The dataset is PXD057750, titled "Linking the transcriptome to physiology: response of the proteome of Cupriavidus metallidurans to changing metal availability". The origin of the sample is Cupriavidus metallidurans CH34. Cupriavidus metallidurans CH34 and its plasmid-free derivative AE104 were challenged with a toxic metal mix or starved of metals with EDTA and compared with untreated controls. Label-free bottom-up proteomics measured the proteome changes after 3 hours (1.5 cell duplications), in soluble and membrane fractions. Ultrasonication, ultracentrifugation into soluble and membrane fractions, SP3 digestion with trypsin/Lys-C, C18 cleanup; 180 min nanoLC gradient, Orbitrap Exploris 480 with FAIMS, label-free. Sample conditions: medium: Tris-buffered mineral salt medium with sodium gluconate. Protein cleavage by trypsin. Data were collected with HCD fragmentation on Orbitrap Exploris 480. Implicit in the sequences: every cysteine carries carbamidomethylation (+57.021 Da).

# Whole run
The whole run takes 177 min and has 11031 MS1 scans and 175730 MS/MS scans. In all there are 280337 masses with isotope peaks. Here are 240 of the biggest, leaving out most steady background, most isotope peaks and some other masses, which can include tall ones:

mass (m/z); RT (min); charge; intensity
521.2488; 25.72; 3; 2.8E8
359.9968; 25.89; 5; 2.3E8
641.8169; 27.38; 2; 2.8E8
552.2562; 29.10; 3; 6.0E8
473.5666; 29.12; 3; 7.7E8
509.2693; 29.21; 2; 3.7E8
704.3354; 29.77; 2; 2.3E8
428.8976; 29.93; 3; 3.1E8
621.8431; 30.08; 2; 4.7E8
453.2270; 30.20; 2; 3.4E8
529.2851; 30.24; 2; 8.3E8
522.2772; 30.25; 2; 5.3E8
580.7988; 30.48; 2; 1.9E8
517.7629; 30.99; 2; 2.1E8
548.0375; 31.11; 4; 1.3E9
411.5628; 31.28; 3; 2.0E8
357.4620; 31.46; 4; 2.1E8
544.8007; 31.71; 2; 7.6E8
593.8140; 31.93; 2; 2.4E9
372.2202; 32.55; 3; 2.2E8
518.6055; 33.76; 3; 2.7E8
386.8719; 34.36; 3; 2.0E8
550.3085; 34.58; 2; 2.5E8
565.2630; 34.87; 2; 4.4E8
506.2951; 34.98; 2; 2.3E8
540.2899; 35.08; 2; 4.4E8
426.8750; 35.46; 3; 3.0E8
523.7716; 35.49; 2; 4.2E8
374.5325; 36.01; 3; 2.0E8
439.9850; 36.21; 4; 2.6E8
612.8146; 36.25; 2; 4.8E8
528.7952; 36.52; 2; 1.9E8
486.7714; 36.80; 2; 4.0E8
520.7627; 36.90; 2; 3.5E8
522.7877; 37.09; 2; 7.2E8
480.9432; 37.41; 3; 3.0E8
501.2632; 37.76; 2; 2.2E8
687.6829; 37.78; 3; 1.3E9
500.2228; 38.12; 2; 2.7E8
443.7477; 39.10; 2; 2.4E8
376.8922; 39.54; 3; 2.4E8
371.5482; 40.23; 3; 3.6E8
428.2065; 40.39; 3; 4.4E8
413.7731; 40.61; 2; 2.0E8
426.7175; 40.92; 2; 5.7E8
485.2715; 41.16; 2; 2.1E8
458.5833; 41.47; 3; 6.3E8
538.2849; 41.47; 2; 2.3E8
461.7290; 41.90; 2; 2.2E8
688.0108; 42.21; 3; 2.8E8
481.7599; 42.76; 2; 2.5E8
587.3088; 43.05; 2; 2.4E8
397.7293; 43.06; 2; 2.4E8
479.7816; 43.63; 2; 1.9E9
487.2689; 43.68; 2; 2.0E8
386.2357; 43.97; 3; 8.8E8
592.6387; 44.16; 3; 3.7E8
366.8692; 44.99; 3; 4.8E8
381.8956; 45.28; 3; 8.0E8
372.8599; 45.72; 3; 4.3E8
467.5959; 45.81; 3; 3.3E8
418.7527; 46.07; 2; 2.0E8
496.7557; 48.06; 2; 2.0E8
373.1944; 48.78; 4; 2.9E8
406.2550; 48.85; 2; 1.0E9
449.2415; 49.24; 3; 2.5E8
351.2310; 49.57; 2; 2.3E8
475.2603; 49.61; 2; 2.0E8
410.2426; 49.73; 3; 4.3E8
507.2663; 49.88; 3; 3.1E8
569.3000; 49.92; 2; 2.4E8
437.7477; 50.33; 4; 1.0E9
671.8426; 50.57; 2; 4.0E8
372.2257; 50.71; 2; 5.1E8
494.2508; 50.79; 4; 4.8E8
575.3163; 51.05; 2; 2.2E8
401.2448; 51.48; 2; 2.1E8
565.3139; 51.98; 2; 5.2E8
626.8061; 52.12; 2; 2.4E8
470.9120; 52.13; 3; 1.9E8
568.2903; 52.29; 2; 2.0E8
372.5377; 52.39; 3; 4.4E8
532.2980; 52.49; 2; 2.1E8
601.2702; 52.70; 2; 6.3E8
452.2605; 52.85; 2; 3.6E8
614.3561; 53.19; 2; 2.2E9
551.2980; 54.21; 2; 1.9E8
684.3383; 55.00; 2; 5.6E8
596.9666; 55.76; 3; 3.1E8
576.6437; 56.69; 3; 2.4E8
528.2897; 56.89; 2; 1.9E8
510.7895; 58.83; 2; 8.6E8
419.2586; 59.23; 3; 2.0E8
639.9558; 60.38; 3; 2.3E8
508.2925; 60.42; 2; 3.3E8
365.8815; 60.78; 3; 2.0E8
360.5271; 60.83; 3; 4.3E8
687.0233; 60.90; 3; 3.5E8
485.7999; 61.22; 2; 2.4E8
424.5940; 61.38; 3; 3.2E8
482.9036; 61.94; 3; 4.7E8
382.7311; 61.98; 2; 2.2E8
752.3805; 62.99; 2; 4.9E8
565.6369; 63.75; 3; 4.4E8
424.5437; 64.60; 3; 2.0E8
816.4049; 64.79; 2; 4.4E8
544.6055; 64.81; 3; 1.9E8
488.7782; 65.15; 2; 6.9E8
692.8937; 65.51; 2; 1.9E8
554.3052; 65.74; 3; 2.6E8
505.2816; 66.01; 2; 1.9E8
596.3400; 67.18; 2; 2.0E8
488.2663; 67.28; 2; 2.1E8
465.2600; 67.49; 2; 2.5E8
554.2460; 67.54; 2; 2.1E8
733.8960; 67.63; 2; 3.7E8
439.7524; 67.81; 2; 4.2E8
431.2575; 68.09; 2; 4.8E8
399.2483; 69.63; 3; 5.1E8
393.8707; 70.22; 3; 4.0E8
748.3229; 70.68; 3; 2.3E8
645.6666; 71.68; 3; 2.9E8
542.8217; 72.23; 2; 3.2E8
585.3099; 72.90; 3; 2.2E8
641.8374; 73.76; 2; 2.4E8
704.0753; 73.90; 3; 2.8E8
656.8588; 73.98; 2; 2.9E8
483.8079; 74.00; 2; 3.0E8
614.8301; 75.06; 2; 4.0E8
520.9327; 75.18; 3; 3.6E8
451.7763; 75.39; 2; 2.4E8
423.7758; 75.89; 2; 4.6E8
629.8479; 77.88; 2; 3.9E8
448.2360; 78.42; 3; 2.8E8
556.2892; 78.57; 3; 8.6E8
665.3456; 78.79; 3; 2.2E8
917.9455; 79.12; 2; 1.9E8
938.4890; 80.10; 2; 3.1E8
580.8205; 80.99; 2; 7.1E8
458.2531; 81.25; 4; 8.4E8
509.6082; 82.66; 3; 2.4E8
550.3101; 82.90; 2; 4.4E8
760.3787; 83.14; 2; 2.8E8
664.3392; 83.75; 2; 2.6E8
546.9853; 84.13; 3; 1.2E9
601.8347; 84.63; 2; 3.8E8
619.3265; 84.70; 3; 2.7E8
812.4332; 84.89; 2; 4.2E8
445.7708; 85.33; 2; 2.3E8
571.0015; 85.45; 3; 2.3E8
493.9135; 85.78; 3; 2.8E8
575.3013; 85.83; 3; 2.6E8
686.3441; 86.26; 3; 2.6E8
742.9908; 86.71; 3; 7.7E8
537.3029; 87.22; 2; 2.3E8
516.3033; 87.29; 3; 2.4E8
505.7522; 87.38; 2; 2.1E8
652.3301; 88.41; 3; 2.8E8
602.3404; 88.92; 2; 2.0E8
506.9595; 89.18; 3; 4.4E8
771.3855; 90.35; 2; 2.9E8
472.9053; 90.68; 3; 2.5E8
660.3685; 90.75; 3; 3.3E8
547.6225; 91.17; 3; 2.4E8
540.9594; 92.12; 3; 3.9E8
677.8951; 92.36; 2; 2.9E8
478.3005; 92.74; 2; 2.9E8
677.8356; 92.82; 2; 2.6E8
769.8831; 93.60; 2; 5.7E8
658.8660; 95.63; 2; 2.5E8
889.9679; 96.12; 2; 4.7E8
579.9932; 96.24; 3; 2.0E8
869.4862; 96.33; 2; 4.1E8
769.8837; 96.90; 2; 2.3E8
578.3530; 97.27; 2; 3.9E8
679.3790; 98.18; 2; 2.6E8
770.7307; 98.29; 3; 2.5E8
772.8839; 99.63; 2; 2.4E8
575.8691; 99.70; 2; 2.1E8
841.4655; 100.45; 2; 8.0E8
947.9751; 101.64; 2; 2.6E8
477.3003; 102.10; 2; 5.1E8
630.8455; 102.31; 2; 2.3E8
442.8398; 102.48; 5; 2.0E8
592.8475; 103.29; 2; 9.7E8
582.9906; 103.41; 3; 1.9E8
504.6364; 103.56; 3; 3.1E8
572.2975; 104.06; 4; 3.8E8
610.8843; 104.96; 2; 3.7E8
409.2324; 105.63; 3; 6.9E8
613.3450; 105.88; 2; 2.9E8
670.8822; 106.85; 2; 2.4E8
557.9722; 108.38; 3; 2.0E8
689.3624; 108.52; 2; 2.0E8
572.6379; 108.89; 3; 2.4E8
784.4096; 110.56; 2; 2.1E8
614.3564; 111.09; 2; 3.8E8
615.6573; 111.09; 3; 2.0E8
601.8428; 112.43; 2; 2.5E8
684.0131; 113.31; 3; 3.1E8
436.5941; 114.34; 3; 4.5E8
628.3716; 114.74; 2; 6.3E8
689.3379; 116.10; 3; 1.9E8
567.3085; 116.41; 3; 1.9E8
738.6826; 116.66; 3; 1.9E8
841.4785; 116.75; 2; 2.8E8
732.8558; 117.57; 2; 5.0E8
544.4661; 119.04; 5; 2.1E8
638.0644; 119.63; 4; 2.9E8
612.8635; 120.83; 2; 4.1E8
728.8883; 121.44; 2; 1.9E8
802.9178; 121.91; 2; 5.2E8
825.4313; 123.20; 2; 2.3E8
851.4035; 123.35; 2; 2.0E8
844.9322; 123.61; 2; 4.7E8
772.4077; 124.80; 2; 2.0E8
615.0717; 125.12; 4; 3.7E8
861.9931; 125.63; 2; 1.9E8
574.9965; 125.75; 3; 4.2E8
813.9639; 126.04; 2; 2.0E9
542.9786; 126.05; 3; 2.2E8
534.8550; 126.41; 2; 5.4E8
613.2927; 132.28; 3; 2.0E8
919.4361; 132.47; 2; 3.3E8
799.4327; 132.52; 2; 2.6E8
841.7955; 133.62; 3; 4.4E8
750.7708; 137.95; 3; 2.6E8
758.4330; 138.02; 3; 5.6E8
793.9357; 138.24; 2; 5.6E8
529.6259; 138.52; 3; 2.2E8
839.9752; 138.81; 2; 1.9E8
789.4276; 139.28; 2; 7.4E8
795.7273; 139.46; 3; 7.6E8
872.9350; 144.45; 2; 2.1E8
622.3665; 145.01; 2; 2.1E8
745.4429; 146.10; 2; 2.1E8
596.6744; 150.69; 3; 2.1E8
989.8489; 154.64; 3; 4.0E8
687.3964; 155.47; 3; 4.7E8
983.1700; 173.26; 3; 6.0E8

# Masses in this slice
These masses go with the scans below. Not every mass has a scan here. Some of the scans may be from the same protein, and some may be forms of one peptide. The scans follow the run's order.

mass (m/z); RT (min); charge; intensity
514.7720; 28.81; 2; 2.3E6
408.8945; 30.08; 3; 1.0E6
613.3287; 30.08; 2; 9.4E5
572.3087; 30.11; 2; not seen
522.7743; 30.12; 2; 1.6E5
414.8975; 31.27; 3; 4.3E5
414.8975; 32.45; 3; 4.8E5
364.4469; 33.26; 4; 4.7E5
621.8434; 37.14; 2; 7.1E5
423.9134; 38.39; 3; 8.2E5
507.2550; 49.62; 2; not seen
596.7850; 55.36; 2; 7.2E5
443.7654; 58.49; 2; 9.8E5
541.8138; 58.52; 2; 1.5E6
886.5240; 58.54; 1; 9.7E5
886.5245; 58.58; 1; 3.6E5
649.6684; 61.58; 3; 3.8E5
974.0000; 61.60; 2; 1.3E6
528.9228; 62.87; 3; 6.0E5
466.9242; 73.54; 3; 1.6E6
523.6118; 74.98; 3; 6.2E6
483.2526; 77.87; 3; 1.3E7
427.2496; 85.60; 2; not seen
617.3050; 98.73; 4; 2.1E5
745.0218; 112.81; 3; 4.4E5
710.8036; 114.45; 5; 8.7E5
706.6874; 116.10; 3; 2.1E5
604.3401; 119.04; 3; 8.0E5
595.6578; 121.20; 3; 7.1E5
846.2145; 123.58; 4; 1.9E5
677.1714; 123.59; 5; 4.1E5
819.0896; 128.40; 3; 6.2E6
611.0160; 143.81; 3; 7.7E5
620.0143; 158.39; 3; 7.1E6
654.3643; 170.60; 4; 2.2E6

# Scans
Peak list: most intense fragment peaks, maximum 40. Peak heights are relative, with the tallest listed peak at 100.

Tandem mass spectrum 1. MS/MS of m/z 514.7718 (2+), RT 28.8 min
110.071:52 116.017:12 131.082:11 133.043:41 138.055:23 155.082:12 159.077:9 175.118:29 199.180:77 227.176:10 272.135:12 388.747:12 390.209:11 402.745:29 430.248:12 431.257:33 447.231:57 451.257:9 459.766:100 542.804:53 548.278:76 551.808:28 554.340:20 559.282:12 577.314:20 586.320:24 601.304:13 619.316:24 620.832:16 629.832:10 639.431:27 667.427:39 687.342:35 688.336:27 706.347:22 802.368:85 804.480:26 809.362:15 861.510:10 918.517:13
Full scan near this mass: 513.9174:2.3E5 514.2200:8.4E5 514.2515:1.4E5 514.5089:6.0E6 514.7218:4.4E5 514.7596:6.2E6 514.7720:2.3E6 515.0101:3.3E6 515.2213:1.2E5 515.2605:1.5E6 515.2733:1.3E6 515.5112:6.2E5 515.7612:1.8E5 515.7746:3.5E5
Rank 1: LIDGAEARPS
Certainty: 90%
Source protein: 7-cyano-7-deazaguanine synthase (Rmet_1470, Q1LNC3)
Fragment matches: 802.368 [y8+]; 199.180 [a2+]; 687.342 [y7+]; 559.282 [y5+]; 227.176 [b2+]
Likely interfering peptide: RVLGQLHGGPSSCSATGTNR, 4+, precursor 514.51. Ions: 175.118 [y1+]; 390.209 [y3+]; 447.231 [y4+]; 548.278 [y5+]; 554.340 [b5+]; 619.316 [y6+]; 667.427 [b6+]; 706.347 [y7+]; 804.480 [b7+]; 861.510 [b8+]

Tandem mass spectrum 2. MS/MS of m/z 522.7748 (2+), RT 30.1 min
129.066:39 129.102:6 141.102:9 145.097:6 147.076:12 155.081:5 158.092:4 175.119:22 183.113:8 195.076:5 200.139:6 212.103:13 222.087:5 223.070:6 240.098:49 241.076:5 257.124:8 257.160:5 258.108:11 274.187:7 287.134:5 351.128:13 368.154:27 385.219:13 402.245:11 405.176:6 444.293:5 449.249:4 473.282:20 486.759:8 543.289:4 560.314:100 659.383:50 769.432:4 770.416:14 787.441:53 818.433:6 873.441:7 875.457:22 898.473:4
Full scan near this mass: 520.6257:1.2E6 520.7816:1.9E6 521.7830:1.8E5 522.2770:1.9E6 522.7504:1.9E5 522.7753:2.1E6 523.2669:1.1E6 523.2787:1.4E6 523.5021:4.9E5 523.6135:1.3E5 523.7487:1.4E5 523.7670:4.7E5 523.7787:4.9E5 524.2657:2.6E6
Rank 1: EQQVSAQVR
Certainty: 99%
Source protein: Copper chaperone PCu(A)C (Rmet_0137, Q1LS53)
Fragment matches: 560.314 [y5+]; 787.441 [y7+]; 659.383 [y6+]; 240.098 [b2-H2O+]; 368.154 [b3-H2O+]; 175.119 [y1+]; 473.282 [y4+]; 770.416 [y7-NH3+]; 385.219 [y3-NH3+]; 258.108 [b2+]; 402.245 [y3+]; 257.124 [internal-QQ]; 274.187 [y2+]; 257.160 [y2-NH3+]; 287.134 [internal-SAQ]; 898.473 [y8-NH3+]; 449.249 [y8-H2O++]; 543.289 [y5-NH3+]; 158.092 [y1-NH3+]; 769.432 [y7-H2O+]

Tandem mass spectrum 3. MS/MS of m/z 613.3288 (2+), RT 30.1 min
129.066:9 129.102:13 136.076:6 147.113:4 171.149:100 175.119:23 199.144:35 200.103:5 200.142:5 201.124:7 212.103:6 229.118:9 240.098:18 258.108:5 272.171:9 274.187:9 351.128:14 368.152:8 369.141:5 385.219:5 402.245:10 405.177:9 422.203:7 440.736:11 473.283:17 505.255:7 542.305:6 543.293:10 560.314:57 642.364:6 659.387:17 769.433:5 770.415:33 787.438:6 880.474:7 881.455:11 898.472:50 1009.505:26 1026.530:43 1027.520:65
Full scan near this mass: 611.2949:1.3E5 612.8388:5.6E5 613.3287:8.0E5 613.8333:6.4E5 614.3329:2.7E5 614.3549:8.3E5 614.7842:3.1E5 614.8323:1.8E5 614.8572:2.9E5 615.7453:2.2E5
Compared with scan 2, this peptide measures about 181.11 Da heavier. Shared peaks include scan 2's y1+, y2+, y3+, y4+, y5+, y6+ and y7+.
Rank 1: VVEQ(-17.03)QVSAQVR
Certainty: 70%
Source protein: Copper chaperone PCu(A)C (Rmet_0137, Q1LS53), if the peptide is right
Fragment matches: 171.149 [a2+]; 1027.520 [y9+]; 560.314 [y5+]; 898.472 [y8+]; 199.144 [b2+]; 770.415 [y7-NH3+]; 1009.505 [y9-H2O+]; 175.119 [y1+]; 240.098 [internal-Q(-17.03)Q]; 659.387 [y6+]; 473.283 [y4+]; 351.128 [internal-EQ(-17.03)Q-H2O]; 440.736 [y8-H2O++]; 402.245 [y3+]; 543.293 [y5-NH3+]; 229.118 [internal-VE]; 274.187 [y2+]; 201.124 [internal-VE-CO]; 505.255 [y9-H2O++]; 542.305 [y5-H2O+]; 787.438 [y7+]; 212.103 [internal-Q(-17.03)Q-CO]; 385.219 [y3-NH3+]; 200.103 [internal-AQ]; 769.433 [y7-H2O+]; 369.141 [internal-EQ(-17.03)Q]

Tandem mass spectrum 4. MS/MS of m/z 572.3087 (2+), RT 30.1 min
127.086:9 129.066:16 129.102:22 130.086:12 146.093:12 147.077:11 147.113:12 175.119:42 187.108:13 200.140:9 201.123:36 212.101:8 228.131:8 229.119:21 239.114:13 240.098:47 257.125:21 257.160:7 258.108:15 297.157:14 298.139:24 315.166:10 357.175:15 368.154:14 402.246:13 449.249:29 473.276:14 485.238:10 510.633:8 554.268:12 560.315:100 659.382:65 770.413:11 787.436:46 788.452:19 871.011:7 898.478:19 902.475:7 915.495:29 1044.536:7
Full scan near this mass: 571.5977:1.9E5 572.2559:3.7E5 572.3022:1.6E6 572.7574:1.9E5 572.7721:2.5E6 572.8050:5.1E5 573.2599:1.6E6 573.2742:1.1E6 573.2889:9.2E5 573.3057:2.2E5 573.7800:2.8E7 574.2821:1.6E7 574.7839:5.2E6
Compared with scan 2, the neutral mass is about 99.07 Da heavier. The peaks in common include that scan's y1+, y3+, y4+, y5+, y6+ and y7+. Moved by the same mass: scan 2's b2+ to 357.175 (b3+ here).
Rank 1: VEQQVSAQVR
Certainty: 99%
Source protein: Copper chaperone PCu(A)C (Rmet_0137, Q1LS53)
Fragment matches: 560.315 [y5+]; 659.382 [y6+]; 240.098 [internal-EQ-H2O]; 787.436 [y7+]; 175.119 [y1+]; 201.123 [a2+]; 915.495 [y8+]; 449.249 [y8-H2O++]; 257.125 [internal-QQ]; 229.119 [b2+]; 898.478 [y8-NH3+]; 258.108 [internal-EQ]; 357.175 [b3+]; 473.276 [y4+]; 297.157 [internal-QVS-H2O]; 187.108 [internal-VS]; 402.246 [y3+]; 770.413 [y7-NH3+]; 315.166 [internal-QVS]; 485.238 [b4+]; 1044.536 [y9+]; 257.160 [y2-NH3+]

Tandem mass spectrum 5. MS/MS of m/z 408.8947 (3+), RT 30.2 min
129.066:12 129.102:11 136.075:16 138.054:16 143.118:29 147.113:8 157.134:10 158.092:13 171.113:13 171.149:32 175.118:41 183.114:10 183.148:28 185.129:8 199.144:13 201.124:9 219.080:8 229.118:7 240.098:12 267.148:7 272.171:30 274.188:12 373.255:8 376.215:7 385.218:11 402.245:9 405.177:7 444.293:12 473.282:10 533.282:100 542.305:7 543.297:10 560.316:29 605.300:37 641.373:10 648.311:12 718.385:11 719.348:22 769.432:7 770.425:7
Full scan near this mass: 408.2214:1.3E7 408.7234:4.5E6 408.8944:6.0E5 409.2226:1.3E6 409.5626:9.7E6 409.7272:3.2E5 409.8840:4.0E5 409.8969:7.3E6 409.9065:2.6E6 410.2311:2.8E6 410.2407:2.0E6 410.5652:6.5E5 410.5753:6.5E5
Compared with scan 4, the neutral mass is about 81.06 Da heavier. The peaks in common include scan 4's y1+, y3+, y4+ and y5+.
Rank 1: VVE(-18.01)QQVSAQVR
Certainty: 70%
Runners-up: VVEQQVS(-18.01)AQVR - 10%
Source protein: Copper chaperone PCu(A)C (Rmet_0137, Q1LS53), if the peptide is right
Fragment matches (first sequence): 175.118 [y1+]; 171.149 [a2+]; 560.316 [y5+]; 158.092 [y1-NH3+]; 199.144 [b2+]; 274.188 [y2+]; 385.218 [y3-NH3+]; 641.373 [y6-H2O+]; 473.282 [y4+]; 402.245 [y3+]; 542.305 [y5-H2O+]; 769.432 [y7-H2O+]

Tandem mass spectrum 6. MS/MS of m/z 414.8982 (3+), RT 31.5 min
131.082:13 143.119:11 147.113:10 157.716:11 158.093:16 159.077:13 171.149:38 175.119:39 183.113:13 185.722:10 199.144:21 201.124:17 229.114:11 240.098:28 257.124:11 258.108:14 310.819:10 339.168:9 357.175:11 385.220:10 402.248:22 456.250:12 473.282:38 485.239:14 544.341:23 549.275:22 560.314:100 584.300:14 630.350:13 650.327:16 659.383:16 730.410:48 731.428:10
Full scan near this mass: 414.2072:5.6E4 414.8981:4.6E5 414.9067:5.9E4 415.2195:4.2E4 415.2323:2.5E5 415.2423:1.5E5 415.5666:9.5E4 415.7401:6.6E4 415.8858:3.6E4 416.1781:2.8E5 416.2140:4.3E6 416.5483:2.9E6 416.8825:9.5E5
Against scan 4, this peptide measures about 99.07 Da heavier. Shared peaks include scan 4's y1+, y3+, y4+, y5+ and y6+. Shifted by that mass: that scan's b3+ to 456.250 (b4+ here), b4+ to 584.300 (b5+ here).
Rank 1: VVEQQVSAQVR
Certainty: 99%
Source protein: Copper chaperone PCu(A)C (Rmet_0137, Q1LS53)
Fragment matches: 560.314 [y5+]; 175.119 [y1+]; 473.282 [y4+]; 171.149 [a2+]; 240.098 [internal-EQ-H2O]; 402.248 [y3+]; 199.144 [b2+]; 659.383 [y6+]; 158.093 [y1-NH3+]; 584.300 [b5+]; 258.108 [internal-EQ]; 131.082 [internal-SA-CO]; 159.077 [internal-SA]; 456.250 [b4+]; 357.175 [internal-VEQ]; 257.124 [internal-QQ]; 385.220 [y3-NH3+]; 339.168 [internal-VEQ-H2O]

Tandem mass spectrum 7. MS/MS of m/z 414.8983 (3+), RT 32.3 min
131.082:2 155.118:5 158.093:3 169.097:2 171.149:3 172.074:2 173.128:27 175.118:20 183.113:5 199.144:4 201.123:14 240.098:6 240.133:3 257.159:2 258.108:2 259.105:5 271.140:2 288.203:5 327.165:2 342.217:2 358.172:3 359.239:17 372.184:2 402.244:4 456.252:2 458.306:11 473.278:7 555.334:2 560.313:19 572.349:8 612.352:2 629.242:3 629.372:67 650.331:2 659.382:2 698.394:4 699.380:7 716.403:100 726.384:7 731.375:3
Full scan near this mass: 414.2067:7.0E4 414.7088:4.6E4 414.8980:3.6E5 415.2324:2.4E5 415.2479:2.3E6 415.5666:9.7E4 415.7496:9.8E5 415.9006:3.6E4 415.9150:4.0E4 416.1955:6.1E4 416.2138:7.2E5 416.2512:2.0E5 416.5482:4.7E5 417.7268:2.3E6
The same precursor as scan 6. Recurring here: scan 6's b2+, y1+, y3+, y4+, y5+ and y6+.
Rank 1: VVEQQVSAQVR
Certainty: 99%
Source protein: Copper chaperone PCu(A)C (Rmet_0137, Q1LS53)
Fragment matches: 175.118 [y1+]; 560.313 [y5+]; 473.278 [y4+]; 402.244 [y3+]; 199.144 [b2+]; 171.149 [a2+]; 158.093 [y1-NH3+]; 659.382 [y6+]; 257.159 [y2-NH3+]
Likely interfering peptide: LSGNVALR, 2+, precursor 415.25. Ions: 201.123 [b2+]; 288.203 [y2+]; 359.239 [y3+]; 372.184 [b4+]; 458.306 [y4+]; 572.349 [y5+]; 629.372 [y6+]; 716.403 [y7+]

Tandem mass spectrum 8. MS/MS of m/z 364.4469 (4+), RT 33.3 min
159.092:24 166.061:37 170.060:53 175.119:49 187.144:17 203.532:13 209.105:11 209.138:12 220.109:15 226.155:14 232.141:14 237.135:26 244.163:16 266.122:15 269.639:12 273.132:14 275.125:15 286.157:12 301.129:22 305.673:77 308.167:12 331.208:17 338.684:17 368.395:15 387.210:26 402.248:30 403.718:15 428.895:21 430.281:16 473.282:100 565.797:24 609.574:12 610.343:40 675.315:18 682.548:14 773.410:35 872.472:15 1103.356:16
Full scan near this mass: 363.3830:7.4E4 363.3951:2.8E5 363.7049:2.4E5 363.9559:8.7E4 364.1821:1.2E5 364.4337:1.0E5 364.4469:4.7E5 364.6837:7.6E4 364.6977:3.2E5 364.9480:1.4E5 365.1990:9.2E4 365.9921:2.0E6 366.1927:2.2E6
Rank 1: AVHQFVYHAVQR
Certainty: 99%
Source protein: DNA mismatch repair protein MutL (mutL, Q1LJ95)
Fragment matches: 473.282 [y4+]; 305.673 [y5++]; 175.119 [y1+]; 610.343 [y5+]; 773.410 [y6+]; 402.248 [y3+]; 387.210 [y6++]; 237.135 [internal-VH]; 565.797 [y9-NH3++]; 301.129 [internal-YH]; 428.895 [y10+++]; 872.472 [y7+]; 286.157 [y2-NH3+]; 308.167 [b3+]; 209.138 [internal-VH-CO]; 209.105 [internal-HA]

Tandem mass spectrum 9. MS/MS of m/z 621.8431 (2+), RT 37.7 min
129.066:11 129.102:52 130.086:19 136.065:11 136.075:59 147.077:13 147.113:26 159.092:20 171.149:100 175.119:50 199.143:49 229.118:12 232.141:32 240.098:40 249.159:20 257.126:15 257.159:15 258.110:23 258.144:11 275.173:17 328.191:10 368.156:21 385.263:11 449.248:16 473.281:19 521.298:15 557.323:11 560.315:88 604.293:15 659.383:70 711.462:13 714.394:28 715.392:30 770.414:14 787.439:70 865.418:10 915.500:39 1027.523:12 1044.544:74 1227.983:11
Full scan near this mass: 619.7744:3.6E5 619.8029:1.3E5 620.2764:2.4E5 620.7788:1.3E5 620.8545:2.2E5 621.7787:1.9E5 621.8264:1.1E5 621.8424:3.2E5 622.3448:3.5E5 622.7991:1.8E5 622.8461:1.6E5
Same neutral mass as scan 6, in a different charge state, but 6 min later. The peaks in common include scan 6's b2+, y1+, y4+, y5+ and y6+.
Rank 1: VVEQQVSAQVR
Certainty: 99%
Source protein: Copper chaperone PCu(A)C (Rmet_0137, Q1LS53)
Fragment matches: 171.149 [a2+]; 560.315 [y5+]; 1044.544 [y9+]; 787.439 [y7+]; 659.383 [y6+]; 175.119 [y1+]; 199.143 [b2+]; 240.098 [internal-EQ-H2O]; 915.500 [y8+]; 258.110 [internal-EQ]; 473.281 [y4+]; 449.248 [y8-H2O++]; 257.159 [y2-NH3+]; 257.126 [internal-QQ]; 770.414 [b7+]; 1027.523 [y9-NH3+]; 229.118 [internal-VE]; 258.144 [internal-VSA]; 328.191 [b3+]

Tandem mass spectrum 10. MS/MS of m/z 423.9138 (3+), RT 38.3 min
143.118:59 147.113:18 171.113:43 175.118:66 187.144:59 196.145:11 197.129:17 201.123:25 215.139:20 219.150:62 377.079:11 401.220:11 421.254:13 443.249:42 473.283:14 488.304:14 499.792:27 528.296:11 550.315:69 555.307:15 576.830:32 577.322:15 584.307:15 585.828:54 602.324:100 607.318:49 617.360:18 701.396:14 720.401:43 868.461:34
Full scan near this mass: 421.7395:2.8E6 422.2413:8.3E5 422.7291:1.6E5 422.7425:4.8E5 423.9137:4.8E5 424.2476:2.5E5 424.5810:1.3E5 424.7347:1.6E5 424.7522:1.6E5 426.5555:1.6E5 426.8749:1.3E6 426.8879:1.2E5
Rank 1: VATITLNRPER
Certainty: 95%
Source protein: Enoyl-CoA hydratase/isomerase (Rmet_2200, Q1LL97)
Fragment matches: 550.315 [y9++]; 175.118 [y1+]; 143.118 [a2+]; 187.144 [internal-TI-CO]; 585.828 [y10++]; 171.113 [b2+]; 443.249 [y7++]; 868.461 [y7-NH3+]; 576.830 [y10-H2O++]; 499.792 [y8++]; 215.139 [internal-TI]; 197.129 [internal-TI-H2O]; 577.322 [y10-NH3++]; 401.220 [y3+]

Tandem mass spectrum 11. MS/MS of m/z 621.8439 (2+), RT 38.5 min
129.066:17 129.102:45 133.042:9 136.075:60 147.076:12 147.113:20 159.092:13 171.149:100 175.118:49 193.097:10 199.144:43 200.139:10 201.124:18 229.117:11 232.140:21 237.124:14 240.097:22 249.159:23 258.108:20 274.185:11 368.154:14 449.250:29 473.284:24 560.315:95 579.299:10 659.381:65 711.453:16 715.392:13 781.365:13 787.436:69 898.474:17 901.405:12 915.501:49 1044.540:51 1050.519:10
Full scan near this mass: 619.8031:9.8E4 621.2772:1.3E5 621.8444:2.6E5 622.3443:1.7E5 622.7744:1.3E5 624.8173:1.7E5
Same neutral mass as scan 7, at another charge, but 6 min later. The peaks in common include scan 7's b2+, y1+, y4+, y5+ and y6+.
Rank 1: VVEQQVSAQVR
Certainty: 99%
Source protein: Copper chaperone PCu(A)C (Rmet_0137, Q1LS53)
Fragment matches: 171.149 [a2+]; 560.315 [y5+]; 787.436 [y7+]; 659.381 [y6+]; 1044.540 [y9+]; 175.118 [y1+]; 915.501 [y8+]; 199.144 [b2+]; 449.250 [y8-H2O++]; 473.284 [y4+]; 240.097 [internal-EQ-H2O]; 258.108 [internal-EQ]; 201.124 [internal-VE-CO]; 898.474 [y8-NH3+]; 274.185 [y2+]; 229.117 [internal-VE]

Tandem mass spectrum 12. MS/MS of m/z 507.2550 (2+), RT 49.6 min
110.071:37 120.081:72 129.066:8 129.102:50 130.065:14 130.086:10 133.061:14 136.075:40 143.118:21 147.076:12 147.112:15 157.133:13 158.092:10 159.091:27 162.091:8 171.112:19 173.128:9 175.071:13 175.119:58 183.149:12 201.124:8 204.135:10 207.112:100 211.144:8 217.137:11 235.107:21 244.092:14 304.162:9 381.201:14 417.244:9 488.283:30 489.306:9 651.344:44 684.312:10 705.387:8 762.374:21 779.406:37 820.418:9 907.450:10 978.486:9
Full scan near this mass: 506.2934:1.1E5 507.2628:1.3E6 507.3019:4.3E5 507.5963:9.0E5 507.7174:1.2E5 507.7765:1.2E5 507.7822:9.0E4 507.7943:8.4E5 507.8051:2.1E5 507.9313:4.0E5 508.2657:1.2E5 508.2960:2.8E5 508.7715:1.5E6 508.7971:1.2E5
Rank 1: SFQYAIER
Certainty: 99%
Source protein: 7-cyano-7-deazaguanine synthase (Rmet_1470, Q1LNC3)
Fragment matches: 207.112 [a2+]; 120.081 [imm F]; 175.119 [y1+]; 651.344 [y5+]; 136.075 [imm Y]; 779.406 [y6+]; 488.283 [y4+]; 762.374 [y6-NH3+]; 235.107 [b2+]; 381.201 [y6-H2O++]; 158.092 [y1-NH3+]; 417.244 [y3+]; 304.162 [y2+]
Likely interfering peptide: VANESKIPLVASDTDSVKR, 4+, precursor 508.03. Ions: 171.112 [b2+]; 705.387 [y6+]; 820.418 [y7+]; 907.450 [y8+]; 978.486 [y9+]

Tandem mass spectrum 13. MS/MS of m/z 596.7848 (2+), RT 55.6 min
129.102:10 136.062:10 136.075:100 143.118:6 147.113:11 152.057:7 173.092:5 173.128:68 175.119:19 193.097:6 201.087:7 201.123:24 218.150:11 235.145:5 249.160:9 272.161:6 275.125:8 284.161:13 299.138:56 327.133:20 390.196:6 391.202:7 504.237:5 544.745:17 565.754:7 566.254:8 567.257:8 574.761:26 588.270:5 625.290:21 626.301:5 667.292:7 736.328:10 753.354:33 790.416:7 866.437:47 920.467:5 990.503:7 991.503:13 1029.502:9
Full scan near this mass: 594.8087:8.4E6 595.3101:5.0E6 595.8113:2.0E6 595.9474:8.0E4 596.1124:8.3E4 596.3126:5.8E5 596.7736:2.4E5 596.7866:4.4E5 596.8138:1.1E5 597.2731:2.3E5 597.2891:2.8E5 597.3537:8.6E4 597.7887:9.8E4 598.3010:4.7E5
Rank 1: YYIQSSFER
Certainty: 99%
Source protein: 7-cyano-7-deazaguanine synthase (Rmet_1470, Q1LNC3)
Fragment matches: 136.075 [imm Y]; 299.138 [a2+]; 866.437 [y7+]; 753.354 [y6+]; 625.290 [y5+]; 327.133 [b2+]; 175.119 [y1+]; 736.328 [y6-NH3+]; 1029.502 [y8+]; 588.270 [p-NH3++]

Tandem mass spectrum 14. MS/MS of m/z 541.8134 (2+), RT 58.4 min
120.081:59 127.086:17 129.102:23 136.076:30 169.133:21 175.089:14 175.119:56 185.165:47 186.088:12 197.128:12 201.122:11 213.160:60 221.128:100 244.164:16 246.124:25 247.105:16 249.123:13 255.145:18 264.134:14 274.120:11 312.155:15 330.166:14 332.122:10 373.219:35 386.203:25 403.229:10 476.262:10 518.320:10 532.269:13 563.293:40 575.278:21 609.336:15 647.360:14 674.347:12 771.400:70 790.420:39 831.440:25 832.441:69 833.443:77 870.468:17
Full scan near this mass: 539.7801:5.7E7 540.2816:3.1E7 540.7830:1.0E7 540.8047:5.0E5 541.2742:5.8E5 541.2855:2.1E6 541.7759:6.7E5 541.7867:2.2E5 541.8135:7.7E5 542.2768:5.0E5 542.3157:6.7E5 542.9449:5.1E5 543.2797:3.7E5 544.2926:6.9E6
Rank 1: LVVPVSDPTR
Certainty: 98%
Source protein: 7-cyano-7-deazaguanine synthase (Rmet_1470, Q1LNC3)
Fragment matches: 771.400 [y7+]; 213.160 [b2+]; 175.119 [y1+]; 185.165 [a2+]; 373.219 [y3+]; 386.203 [y7++]; 575.278 [y5+]; 870.468 [y8+]; 674.347 [y6+]; 476.262 [y9-H2O++]

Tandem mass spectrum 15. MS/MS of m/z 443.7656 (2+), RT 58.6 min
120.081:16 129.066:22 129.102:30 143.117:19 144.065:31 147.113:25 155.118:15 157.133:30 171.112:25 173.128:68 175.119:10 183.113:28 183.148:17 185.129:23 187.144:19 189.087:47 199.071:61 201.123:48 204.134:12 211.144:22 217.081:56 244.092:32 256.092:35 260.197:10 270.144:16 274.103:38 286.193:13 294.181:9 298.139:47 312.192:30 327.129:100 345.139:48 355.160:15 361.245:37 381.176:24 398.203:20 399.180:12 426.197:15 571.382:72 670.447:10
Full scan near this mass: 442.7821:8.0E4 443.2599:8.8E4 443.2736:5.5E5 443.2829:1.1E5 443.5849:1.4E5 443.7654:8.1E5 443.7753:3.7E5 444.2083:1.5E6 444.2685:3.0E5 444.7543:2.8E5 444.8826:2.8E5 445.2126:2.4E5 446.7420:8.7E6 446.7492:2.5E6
Rank 1: DTVPITLK
Certainty: 99%
Source protein: Copper chaperone PCu(A)C (Rmet_0137, Q1LS53)
Fragment matches: 571.382 [y5+]; 199.071 [b2-H2O+]; 217.081 [b2+]; 189.087 [a2+]; 298.139 [b3-H2O+]; 361.245 [y3+]; 312.192 [internal-PIT]; 129.102 [y1-H2O+]; 147.113 [y1+]; 286.193 [y5++]; 670.447 [y6+]; 260.197 [y2+]; 294.181 [internal-PIT-H2O]

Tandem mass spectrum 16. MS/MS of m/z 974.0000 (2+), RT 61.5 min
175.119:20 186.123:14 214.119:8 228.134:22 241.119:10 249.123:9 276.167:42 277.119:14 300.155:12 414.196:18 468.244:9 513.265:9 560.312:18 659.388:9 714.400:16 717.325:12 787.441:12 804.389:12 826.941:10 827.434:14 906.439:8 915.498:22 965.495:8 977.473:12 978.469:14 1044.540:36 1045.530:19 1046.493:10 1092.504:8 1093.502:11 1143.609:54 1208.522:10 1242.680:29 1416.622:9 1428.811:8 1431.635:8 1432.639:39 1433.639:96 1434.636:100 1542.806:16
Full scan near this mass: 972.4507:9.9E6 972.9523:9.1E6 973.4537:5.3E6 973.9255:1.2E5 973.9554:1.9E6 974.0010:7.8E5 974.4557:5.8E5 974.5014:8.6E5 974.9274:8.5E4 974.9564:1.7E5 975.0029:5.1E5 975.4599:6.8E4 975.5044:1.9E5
Compared with scan 11, the neutral mass is about 704.31 Da heavier. Recurring here: scan 11's y1+, y5+, y6+, y7+, y8+ and y9+.
Rank 1: FEQN(+0.98)GKVVEQQVSAQVR
Certainty: 98%
Source protein: Copper chaperone PCu(A)C (Rmet_0137, Q1LS53)
Fragment matches: 1143.609 [y10+]; 1044.540 [y9+]; 1242.680 [y11+]; 915.498 [y8+]; 175.119 [y1+]; 560.312 [y5+]; 714.400 [y13++]; 277.119 [b2+]; 827.434 [y15-NH3++]; 787.441 [y7+]; 804.389 [b7+]; 826.941 [y15-H2O++]; 249.123 [a2+]; 659.388 [y6+]

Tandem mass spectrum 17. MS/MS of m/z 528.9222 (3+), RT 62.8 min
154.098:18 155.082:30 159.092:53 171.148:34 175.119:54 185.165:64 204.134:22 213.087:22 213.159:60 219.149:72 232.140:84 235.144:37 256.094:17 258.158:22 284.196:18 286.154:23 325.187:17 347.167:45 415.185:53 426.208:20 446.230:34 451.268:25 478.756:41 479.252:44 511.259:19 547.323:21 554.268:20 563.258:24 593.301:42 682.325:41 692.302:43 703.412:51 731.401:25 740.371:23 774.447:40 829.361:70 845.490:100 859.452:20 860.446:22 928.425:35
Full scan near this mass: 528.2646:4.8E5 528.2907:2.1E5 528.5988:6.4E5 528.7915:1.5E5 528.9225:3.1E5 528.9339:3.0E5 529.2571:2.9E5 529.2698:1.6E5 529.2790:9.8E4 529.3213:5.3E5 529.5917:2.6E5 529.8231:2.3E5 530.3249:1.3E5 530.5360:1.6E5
Rank 1: GRPDQQYFFVN(+0.98)GR
Certainty: 99%
Source protein: DNA mismatch repair protein MutL (mutL, Q1LJ95)
Fragment matches: 232.140 [y2+]; 175.119 [y1+]; 347.167 [y3+]; 593.301 [y5+]; 682.325 [b6+]; 446.230 [y4+]; 740.371 [y6+]; 426.208 [b4+]; 554.268 [b5+]

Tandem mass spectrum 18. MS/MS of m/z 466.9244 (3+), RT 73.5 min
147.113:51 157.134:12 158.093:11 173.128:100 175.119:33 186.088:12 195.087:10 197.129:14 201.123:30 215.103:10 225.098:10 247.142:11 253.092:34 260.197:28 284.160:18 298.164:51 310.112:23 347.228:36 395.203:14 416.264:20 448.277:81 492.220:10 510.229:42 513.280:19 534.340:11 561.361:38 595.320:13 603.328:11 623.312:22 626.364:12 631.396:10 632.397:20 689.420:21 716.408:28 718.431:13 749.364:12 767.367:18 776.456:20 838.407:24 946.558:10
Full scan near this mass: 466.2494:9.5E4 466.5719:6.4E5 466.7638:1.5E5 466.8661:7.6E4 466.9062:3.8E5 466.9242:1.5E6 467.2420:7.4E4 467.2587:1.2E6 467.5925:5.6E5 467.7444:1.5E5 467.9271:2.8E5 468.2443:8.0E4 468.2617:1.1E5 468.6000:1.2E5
Rank 1: SLDHGISGALTSLK
Certainty: 99%
Source protein: 7-cyano-7-deazaguanine synthase (Rmet_1470, Q1LNC3)
Fragment matches: 173.128 [a2+]; 448.277 [y4+]; 147.113 [y1+]; 510.229 [b5+]; 561.361 [y5+]; 347.228 [y3+]; 253.092 [internal-DH]; 201.123 [b2+]; 260.197 [y2+]; 838.407 [b9+]; 310.112 [internal-DHG]; 623.312 [b6+]; 689.420 [y7+]; 776.456 [y8+]; 632.397 [y6+]; 767.367 [b8+]; 395.203 [internal-HGIS]; 595.320 [a6+]; 749.364 [b8-H2O+]; 492.220 [b5-H2O+]; 946.558 [y10+]; 225.098 [internal-DH-CO]; 195.087 [internal-HG]

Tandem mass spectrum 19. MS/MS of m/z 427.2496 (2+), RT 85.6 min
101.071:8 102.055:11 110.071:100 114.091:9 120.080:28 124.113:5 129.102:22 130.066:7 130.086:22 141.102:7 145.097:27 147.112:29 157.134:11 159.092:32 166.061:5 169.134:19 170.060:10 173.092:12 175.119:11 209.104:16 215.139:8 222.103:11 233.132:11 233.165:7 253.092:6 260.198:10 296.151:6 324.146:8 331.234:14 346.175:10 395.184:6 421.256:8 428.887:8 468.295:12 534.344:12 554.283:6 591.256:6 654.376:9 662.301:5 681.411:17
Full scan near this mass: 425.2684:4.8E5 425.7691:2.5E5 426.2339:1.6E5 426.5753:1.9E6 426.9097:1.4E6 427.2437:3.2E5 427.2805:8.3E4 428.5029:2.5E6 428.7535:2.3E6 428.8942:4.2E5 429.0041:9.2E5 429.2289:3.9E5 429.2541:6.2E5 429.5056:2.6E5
Rank 1: TAFLFVR
Certainty: 95%
Source protein: Enoyl-CoA hydratase/isomerase (Rmet_2200, Q1LL97)
Fragment matches: 120.080 [imm F]; 145.097 [a2+]; 681.411 [y5+]; 534.344 [y4+]; 173.092 [b2+]; 175.119 [y1+]; 421.256 [y3+]

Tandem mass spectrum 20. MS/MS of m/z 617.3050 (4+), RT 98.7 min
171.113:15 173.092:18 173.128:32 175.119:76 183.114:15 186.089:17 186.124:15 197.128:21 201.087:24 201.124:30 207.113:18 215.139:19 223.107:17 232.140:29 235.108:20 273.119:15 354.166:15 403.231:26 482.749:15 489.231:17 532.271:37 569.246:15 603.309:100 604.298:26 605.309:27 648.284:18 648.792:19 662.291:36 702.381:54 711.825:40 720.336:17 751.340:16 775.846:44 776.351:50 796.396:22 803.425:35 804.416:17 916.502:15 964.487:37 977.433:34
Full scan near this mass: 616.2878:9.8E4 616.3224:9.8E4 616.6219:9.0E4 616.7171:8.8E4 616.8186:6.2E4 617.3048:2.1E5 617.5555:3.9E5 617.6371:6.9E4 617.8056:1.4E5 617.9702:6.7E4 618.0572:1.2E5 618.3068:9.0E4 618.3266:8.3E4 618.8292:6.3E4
Rank 1: ADQCNHGRPTWVQLTVAELDR
Certainty: 99%
Source protein: DNA mismatch repair protein MutL (mutL, Q1LJ95)
Fragment matches: 603.309 [y5+]; 175.119 [y1+]; 702.381 [y6+]; 776.351 [b13++ M+1]; 775.846 [b13++]; 711.825 [b12++]; 532.271 [y4+]; 662.291 [b11++]; 803.425 [y7+]; 173.128 [internal-TV-CO]; 201.124 [internal-TV]; 403.231 [y3+]; 201.087 [internal-AE]; 197.128 [internal-LT-H2O]; 215.139 [internal-LT]; 173.092 [internal-AE-CO]; 171.113 [internal-VA]; 183.114 [internal-TV-H2O]; 569.246 [b10++]; 273.119 [y2-NH3+]; 916.502 [y8+]

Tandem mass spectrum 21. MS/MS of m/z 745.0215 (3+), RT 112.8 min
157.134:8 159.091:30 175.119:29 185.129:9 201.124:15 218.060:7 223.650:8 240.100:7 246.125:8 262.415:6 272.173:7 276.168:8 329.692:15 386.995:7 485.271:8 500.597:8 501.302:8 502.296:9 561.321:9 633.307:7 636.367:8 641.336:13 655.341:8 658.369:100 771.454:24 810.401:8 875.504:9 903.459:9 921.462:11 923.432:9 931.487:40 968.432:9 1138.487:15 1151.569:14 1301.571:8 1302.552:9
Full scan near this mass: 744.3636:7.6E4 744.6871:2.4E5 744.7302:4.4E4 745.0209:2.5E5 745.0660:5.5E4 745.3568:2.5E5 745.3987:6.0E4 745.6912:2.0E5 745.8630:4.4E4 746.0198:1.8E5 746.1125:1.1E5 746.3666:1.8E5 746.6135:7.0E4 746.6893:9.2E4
Rank 1: WLGHGIEQCGYCLPCLIR with an M+1 precursor
Certainty: 90%
Source protein: 7-cyano-7-deazaguanine synthase (Rmet_1470, Q1LNC3)
Fragment matches: 658.369 [y5+]; 931.487 [y7+]; 159.091 [imm W]; 175.119 [y1+]; 771.454 [y6+]; 329.692 [y5++]; 1151.569 [y9+]; 641.336 [y5-NH3+]; 921.462 [b8+]; 903.459 [b8-H2O+]; 561.321 [y4+]; 1301.571 [b11+]; 218.060 [internal-CG]; 272.173 [a2+]

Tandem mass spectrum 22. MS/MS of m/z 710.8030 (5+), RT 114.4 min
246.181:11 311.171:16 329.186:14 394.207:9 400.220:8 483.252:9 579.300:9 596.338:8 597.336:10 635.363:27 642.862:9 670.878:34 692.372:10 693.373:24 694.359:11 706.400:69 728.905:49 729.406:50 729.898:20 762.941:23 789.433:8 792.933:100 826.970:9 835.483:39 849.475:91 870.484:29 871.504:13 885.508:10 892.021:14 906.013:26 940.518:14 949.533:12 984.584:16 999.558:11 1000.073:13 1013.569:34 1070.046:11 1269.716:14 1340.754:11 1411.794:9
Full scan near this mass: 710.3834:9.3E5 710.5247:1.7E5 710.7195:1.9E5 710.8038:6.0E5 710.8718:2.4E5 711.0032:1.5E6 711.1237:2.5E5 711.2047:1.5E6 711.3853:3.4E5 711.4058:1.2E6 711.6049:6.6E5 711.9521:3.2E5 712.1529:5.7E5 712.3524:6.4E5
Rank 1: TAQPNRPIRPLPDQLISQIAAGEVVERPASVVK
Certainty: 90%
Source protein: DNA mismatch repair protein MutL (mutL, Q1LJ95)
Fragment matches: 792.933 [b14++]; 849.475 [b15++]; 706.400 [y14++]; 729.406 [b13++ M+1]; 728.905 [b13++]; 670.878 [y13++]; 1013.569 [b18++]; 870.484 [y17++]; 635.363 [y12++]; 906.013 [b16++]; 762.941 [y15++]; 984.584 [y9+]; 1269.716 [y12+]; 949.533 [b17++]; 246.181 [y2+]; 1340.754 [y13+]; 885.508 [y8+]; 826.970 [y16++]; 1411.794 [y14+]; 400.220 [internal-SQIA]

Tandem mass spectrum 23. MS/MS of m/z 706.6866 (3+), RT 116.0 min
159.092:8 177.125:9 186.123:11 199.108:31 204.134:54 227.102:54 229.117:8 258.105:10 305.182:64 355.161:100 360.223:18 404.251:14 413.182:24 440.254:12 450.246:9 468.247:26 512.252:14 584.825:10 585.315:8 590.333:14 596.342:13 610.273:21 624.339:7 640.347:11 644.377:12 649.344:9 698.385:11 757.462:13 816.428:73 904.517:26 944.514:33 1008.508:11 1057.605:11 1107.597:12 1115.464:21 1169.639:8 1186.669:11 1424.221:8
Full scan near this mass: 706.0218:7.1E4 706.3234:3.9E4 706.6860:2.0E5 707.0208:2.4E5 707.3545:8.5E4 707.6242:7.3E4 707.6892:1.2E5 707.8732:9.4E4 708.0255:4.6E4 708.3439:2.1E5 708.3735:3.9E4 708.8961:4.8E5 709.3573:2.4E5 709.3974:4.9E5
Rank 1: HAGIACFDQDVFLNAVGGVK
Certainty: 90%
Source protein: DNA repair protein RadA (radA, Q1LNJ2)
Fragment matches: 904.517 [y9+]; 610.273 [b6+]; 1115.464 [b10+]; 360.223 [y4+]; 757.462 [y8+]; 644.377 [y7+]; 450.246 [b5+]

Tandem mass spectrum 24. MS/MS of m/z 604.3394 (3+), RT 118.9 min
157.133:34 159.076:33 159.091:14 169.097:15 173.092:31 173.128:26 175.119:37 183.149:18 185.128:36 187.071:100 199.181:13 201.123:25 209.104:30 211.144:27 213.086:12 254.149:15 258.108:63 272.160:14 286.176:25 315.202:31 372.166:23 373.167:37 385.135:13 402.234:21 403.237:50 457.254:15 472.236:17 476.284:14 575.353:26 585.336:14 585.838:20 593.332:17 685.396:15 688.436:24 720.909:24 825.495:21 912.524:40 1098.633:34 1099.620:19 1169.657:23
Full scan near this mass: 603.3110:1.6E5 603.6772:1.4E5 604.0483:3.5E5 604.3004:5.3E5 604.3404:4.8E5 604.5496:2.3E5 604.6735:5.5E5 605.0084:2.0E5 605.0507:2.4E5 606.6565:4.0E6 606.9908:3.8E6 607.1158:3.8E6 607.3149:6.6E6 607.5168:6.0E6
Rank 1: GEALASIASVSHLVLTSR
Certainty: 99%
Source protein: DNA mismatch repair protein MutL (mutL, Q1LJ95)
Fragment matches: 187.071 [b2+]; 258.108 [b3+]; 912.524 [y8+]; 175.119 [y1+]; 185.128 [internal-AL]; 157.133 [internal-AL-CO]; 1098.633 [y10+]; 159.076 [a2+]; 173.128 [internal-SI-CO]; 575.353 [y5+]; 201.123 [internal-SI]; 688.436 [y6+]; 720.909 [y14++]; 1169.657 [y11+]; 825.495 [y7+]; 585.838 [y11++ M+1]; 254.149 [internal-LAS-H2O]; 685.396 [y13++]; 272.160 [internal-LAS]; 585.336 [y11++]; 476.284 [y4+]

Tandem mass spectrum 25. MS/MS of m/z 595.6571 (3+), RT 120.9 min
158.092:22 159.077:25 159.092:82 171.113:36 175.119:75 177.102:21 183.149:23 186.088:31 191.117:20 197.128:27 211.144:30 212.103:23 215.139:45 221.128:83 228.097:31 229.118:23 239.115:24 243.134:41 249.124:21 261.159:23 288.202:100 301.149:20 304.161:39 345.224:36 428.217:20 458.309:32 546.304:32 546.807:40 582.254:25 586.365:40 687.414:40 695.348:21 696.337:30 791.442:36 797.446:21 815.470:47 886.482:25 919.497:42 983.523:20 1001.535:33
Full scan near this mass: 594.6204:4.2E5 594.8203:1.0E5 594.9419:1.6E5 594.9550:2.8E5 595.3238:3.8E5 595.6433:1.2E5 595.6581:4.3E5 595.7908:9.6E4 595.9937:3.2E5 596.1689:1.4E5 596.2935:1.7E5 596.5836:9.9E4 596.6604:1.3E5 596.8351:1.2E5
Rank 1: ELLENALDAGATQLGIR with an M+1 precursor
Certainty: 99%
Source protein: DNA mismatch repair protein MutL (mutL, Q1LJ95)
Fragment matches: 288.202 [y2+]; 175.119 [y1+]; 815.470 [y8+]; 215.139 [a2+]; 243.134 [b2+]; 586.365 [y5+]; 687.414 [y6+]; 345.224 [y3+]; 1001.535 [y10+]; 458.309 [y4+]; 158.092 [y1-NH3+]; 428.217 [internal-LENA]; 983.523 [y10-H2O+]; 301.149 [internal-ATQ]

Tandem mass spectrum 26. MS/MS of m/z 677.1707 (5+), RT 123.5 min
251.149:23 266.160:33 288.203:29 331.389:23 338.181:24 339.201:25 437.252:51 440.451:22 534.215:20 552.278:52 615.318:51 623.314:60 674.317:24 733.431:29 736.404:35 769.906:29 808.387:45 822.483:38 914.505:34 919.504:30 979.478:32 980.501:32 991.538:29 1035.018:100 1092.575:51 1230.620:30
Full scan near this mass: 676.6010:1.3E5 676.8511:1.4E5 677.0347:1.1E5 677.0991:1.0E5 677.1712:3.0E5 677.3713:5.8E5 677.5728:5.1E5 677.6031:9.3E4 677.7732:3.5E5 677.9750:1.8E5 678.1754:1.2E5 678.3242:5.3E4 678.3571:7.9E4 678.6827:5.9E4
Rank 1: GKPQLANLLIHKPGSLVDEAAHLDQLADVYR
Certainty: 90%
Source protein: 7-cyano-7-deazaguanine synthase (Rmet_1470, Q1LNC3)
Fragment matches: 1035.018 [y19++]; 623.314 [y5+]; 552.278 [y4+]; 1092.575 [y9+]; 615.318 [y10++]; 437.252 [y3+]; 808.387 [y14++]; 822.483 [b8+]; 736.404 [y6+]; 266.160 [internal-HK]; 979.478 [y8+]; 339.201 [internal-PQL]; 338.181 [y2+]; 251.149 [internal-IH]

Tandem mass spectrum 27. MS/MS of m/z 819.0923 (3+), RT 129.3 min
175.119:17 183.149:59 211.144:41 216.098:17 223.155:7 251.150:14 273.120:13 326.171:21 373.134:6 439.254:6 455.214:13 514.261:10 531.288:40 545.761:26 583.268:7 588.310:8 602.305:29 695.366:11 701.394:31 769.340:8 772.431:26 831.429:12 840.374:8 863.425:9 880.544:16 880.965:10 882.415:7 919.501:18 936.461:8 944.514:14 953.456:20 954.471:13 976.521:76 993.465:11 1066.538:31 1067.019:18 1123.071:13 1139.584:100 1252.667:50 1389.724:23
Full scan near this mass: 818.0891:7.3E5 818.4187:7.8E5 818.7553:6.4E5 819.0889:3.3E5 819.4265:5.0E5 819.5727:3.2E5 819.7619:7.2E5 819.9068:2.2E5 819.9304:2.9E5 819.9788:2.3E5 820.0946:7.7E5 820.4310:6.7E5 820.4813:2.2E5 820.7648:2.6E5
Rank 1: LPLDEQADALHLYGFAGLPTASR
Certainty: 98%
Source protein: DNA mismatch repair protein MutL (mutL, Q1LJ95)
Fragment matches: 1139.584 [y11+]; 976.521 [y10+]; 183.149 [a2+]; 1252.667 [y12+]; 211.144 [b2+]; 531.288 [y5+]; 1066.538 [b10+]; 701.394 [y7+]; 602.305 [b11++]; 772.431 [y8+]; 1389.724 [y13+]; 326.171 [internal-PLD]; 953.456 [b9+]; 919.501 [y9+]; 175.119 [y1+]; 251.150 [internal-LH]; 455.214 [internal-PLDE]; 1123.071 [y21++]; 954.471 [b18-NH3++]; 695.366 [y13++]; 514.261 [y5-NH3+]; 583.268 [internal-PLDEQ]; 882.415 [b8+]; 223.155 [internal-LH-CO]; 439.254 [b4+]; 373.134 [internal-DEQ]

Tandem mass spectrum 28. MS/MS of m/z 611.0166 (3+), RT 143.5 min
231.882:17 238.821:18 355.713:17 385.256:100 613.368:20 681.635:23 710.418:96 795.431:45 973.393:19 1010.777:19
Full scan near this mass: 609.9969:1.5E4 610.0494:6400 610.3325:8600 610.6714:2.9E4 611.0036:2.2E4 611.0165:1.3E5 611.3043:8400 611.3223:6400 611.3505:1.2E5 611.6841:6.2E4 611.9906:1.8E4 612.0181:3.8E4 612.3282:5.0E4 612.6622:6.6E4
Rank 1: VPEN(+0.98)GLIALNVPLDPLR
Certainty: 75%
Source protein: 7-cyano-7-deazaguanine synthase (Rmet_1470, Q1LNC3), if the peptide is right
Fragment matches: 385.256 [y3+]; 710.418 [y6+]; 795.431 [b8+]; 613.368 [y5+]; 355.713 [y6++]

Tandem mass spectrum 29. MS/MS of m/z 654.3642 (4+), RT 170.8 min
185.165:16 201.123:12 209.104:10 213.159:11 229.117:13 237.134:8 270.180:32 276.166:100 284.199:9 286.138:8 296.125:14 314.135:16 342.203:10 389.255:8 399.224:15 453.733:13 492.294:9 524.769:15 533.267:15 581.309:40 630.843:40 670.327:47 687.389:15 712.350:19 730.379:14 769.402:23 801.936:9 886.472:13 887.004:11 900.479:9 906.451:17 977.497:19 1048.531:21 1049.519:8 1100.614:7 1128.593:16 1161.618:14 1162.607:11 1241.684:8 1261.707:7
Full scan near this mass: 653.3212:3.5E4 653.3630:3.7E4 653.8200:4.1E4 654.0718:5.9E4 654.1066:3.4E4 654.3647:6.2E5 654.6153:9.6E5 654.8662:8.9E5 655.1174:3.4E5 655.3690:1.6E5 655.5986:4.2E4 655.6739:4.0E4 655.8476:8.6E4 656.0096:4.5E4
Rank 1: IGVFPSEIGIDLLVLAAHVHAADTR
Certainty: 99%
Source protein: 7-cyano-7-deazaguanine synthase (Rmet_1470, Q1LNC3)
Fragment matches: 276.166 [y2+]; 670.327 [y6+]; 581.309 [y11++]; 630.843 [y12++]; 270.180 [b3+]; 769.402 [y7+]; 1048.531 [y10+]; 977.497 [y9+]; 906.451 [y8+]; 185.165 [internal-LV-CO]; 1128.593 [b11+]; 314.135 [internal-PSE]; 524.769 [y10++]; 533.267 [y5+]; 399.224 [internal-IGID]; 687.389 [y13++]; 1161.618 [y11+]; 296.125 [internal-PSE-H2O]; 730.379 [b7+]; 453.733 [y8++]; 229.117 [internal-ID]; 201.123 [internal-ID-CO]; 213.159 [internal-LV]; 342.203 [internal-IDL]; 209.104 [internal-AH]; 284.199 [internal-IGI]; 900.479 [b9+]; 1241.684 [b12+]; 237.134 [internal-HV]; 286.138 [internal-GID]

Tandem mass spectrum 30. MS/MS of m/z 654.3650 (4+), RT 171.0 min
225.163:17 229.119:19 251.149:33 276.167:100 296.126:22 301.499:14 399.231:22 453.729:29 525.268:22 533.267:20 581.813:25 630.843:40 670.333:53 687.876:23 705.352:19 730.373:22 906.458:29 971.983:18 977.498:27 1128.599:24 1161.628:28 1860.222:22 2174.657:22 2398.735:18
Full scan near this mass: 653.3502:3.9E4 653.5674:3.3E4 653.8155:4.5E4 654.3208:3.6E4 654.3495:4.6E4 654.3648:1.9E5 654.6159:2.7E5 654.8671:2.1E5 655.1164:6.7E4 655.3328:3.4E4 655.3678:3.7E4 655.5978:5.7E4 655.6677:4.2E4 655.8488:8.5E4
Same precursor as scan 29 and at about the same time. Shared peaks include scan 29's y2+, y5+, y6+, y8+, y8++, y9+, y11+ and y12++.
Rank 1: IGVFPSEIGIDLLVLAAHVHAADTR
Certainty: 90%
Source protein: 7-cyano-7-deazaguanine synthase (Rmet_1470, Q1LNC3)
Fragment matches: 276.167 [y2+]; 670.333 [y6+]; 630.843 [y12++]; 453.729 [y8++]; 906.458 [y8+]; 1161.628 [y11+]; 977.498 [y9+]; 1128.599 [b11+]; 730.373 [b7+]; 533.267 [y5+]; 229.119 [internal-ID]

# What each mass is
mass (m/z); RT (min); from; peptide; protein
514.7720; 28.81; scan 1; LIDGAEARPS; 7-cyano-7-deazaguanine synthase (Q1LNC3)
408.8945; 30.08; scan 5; VVE(-18.01)QQVSAQVR (uncertain); Copper chaperone PCu(A)C (Q1LS53), if the peptide is right
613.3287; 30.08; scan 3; VVEQ(-17.03)QVSAQVR (uncertain); Copper chaperone PCu(A)C (Q1LS53), if the peptide is right
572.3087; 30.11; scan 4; VEQQVSAQVR; Copper chaperone PCu(A)C (Q1LS53)
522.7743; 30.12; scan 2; EQQVSAQVR; Copper chaperone PCu(A)C (Q1LS53)
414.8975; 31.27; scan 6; VVEQQVSAQVR; Copper chaperone PCu(A)C (Q1LS53)
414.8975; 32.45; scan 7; VVEQQVSAQVR; Copper chaperone PCu(A)C (Q1LS53)
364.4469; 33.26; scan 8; AVHQFVYHAVQR; mutL
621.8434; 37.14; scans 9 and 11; VVEQQVSAQVR; Copper chaperone PCu(A)C (Q1LS53)
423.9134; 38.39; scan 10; VATITLNRPER; Enoyl-CoA hydratase/isomerase (Q1LL97)
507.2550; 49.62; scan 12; SFQYAIER; 7-cyano-7-deazaguanine synthase (Q1LNC3)
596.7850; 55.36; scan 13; YYIQSSFER; 7-cyano-7-deazaguanine synthase (Q1LNC3)
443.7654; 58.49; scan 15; DTVPITLK; Copper chaperone PCu(A)C (Q1LS53)
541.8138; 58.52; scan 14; LVVPVSDPTR; 7-cyano-7-deazaguanine synthase (Q1LNC3)
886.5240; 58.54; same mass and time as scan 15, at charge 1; DTVPITLK; Copper chaperone PCu(A)C (Q1LS53)
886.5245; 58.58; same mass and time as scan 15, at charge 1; DTVPITLK; Copper chaperone PCu(A)C (Q1LS53)
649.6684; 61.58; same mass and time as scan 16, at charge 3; FEQN(+0.98)GKVVEQQVSAQVR; Copper chaperone PCu(A)C (Q1LS53)
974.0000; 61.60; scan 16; FEQN(+0.98)GKVVEQQVSAQVR; Copper chaperone PCu(A)C (Q1LS53)
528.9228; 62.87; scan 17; GRPDQQYFFVN(+0.98)GR; mutL
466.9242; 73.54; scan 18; SLDHGISGALTSLK; 7-cyano-7-deazaguanine synthase (Q1LNC3)
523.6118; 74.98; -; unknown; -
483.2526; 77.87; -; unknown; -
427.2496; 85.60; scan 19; TAFLFVR; Enoyl-CoA hydratase/isomerase (Q1LL97)
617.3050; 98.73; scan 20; ADQCNHGRPTWVQLTVAELDR; mutL
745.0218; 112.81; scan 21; WLGHGIEQCGYCLPCLIR with an M+1 precursor; 7-cyano-7-deazaguanine synthase (Q1LNC3)
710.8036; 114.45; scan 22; TAQPNRPIRPLPDQLISQIAAGEVVERPASVVK; mutL
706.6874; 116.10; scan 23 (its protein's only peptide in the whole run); HAGIACFDQDVFLNAVGGVK; radA (rests on one peptide)
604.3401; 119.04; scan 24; GEALASIASVSHLVLTSR; mutL
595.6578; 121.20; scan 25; ELLENALDAGATQLGIR with an M+1 precursor; mutL
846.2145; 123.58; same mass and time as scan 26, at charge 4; GKPQLANLLIHKPGSLVDEAAHLDQLADVYR; 7-cyano-7-deazaguanine synthase (Q1LNC3)
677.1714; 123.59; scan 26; GKPQLANLLIHKPGSLVDEAAHLDQLADVYR; 7-cyano-7-deazaguanine synthase (Q1LNC3)
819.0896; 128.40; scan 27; LPLDEQADALHLYGFAGLPTASR; mutL
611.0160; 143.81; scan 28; VPEN(+0.98)GLIALNVPLDPLR (uncertain); 7-cyano-7-deazaguanine synthase (Q1LNC3), if the peptide is right
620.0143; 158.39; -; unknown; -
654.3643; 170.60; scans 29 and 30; IGVFPSEIGIDLLVLAAHVHAADTR; 7-cyano-7-deazaguanine synthase (Q1LNC3)

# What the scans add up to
- Scans 1, 12, 13, 14, 18, 21, 26, 29 and 30: 8 peptides of 7-cyano-7-deazaguanine synthase (Rmet_1470, Q1LNC3). These scans cover residues 37-50, 52-76, 93-102, 200-208, 341-358, 397-404, 407-437 and 446-455 of its 455 residues. Scan 28 may belong here too.
- Scans 2, 4, 6, 7, 9, 11, 15 and 16: 5 peptides of Copper chaperone PCu(A)C (Rmet_0137, Q1LS53). These scans cover residues 122-146 of its 162 residues. Scans 3 and 5 may belong here too.
- Scans 8, 17, 20, 22, 24, 25 and 27: 7 peptides of DNA mismatch repair protein MutL (mutL, Q1LJ95). These scans cover residues 12-61, 112-129, 233-268, 324-335 and 629-649 of its 655 residues.
- Scans 10 and 19: 2 peptides of Enoyl-CoA hydratase/isomerase (Rmet_2200, Q1LL97). These scans cover residues 33-43 and 152-158 of its 283 residues.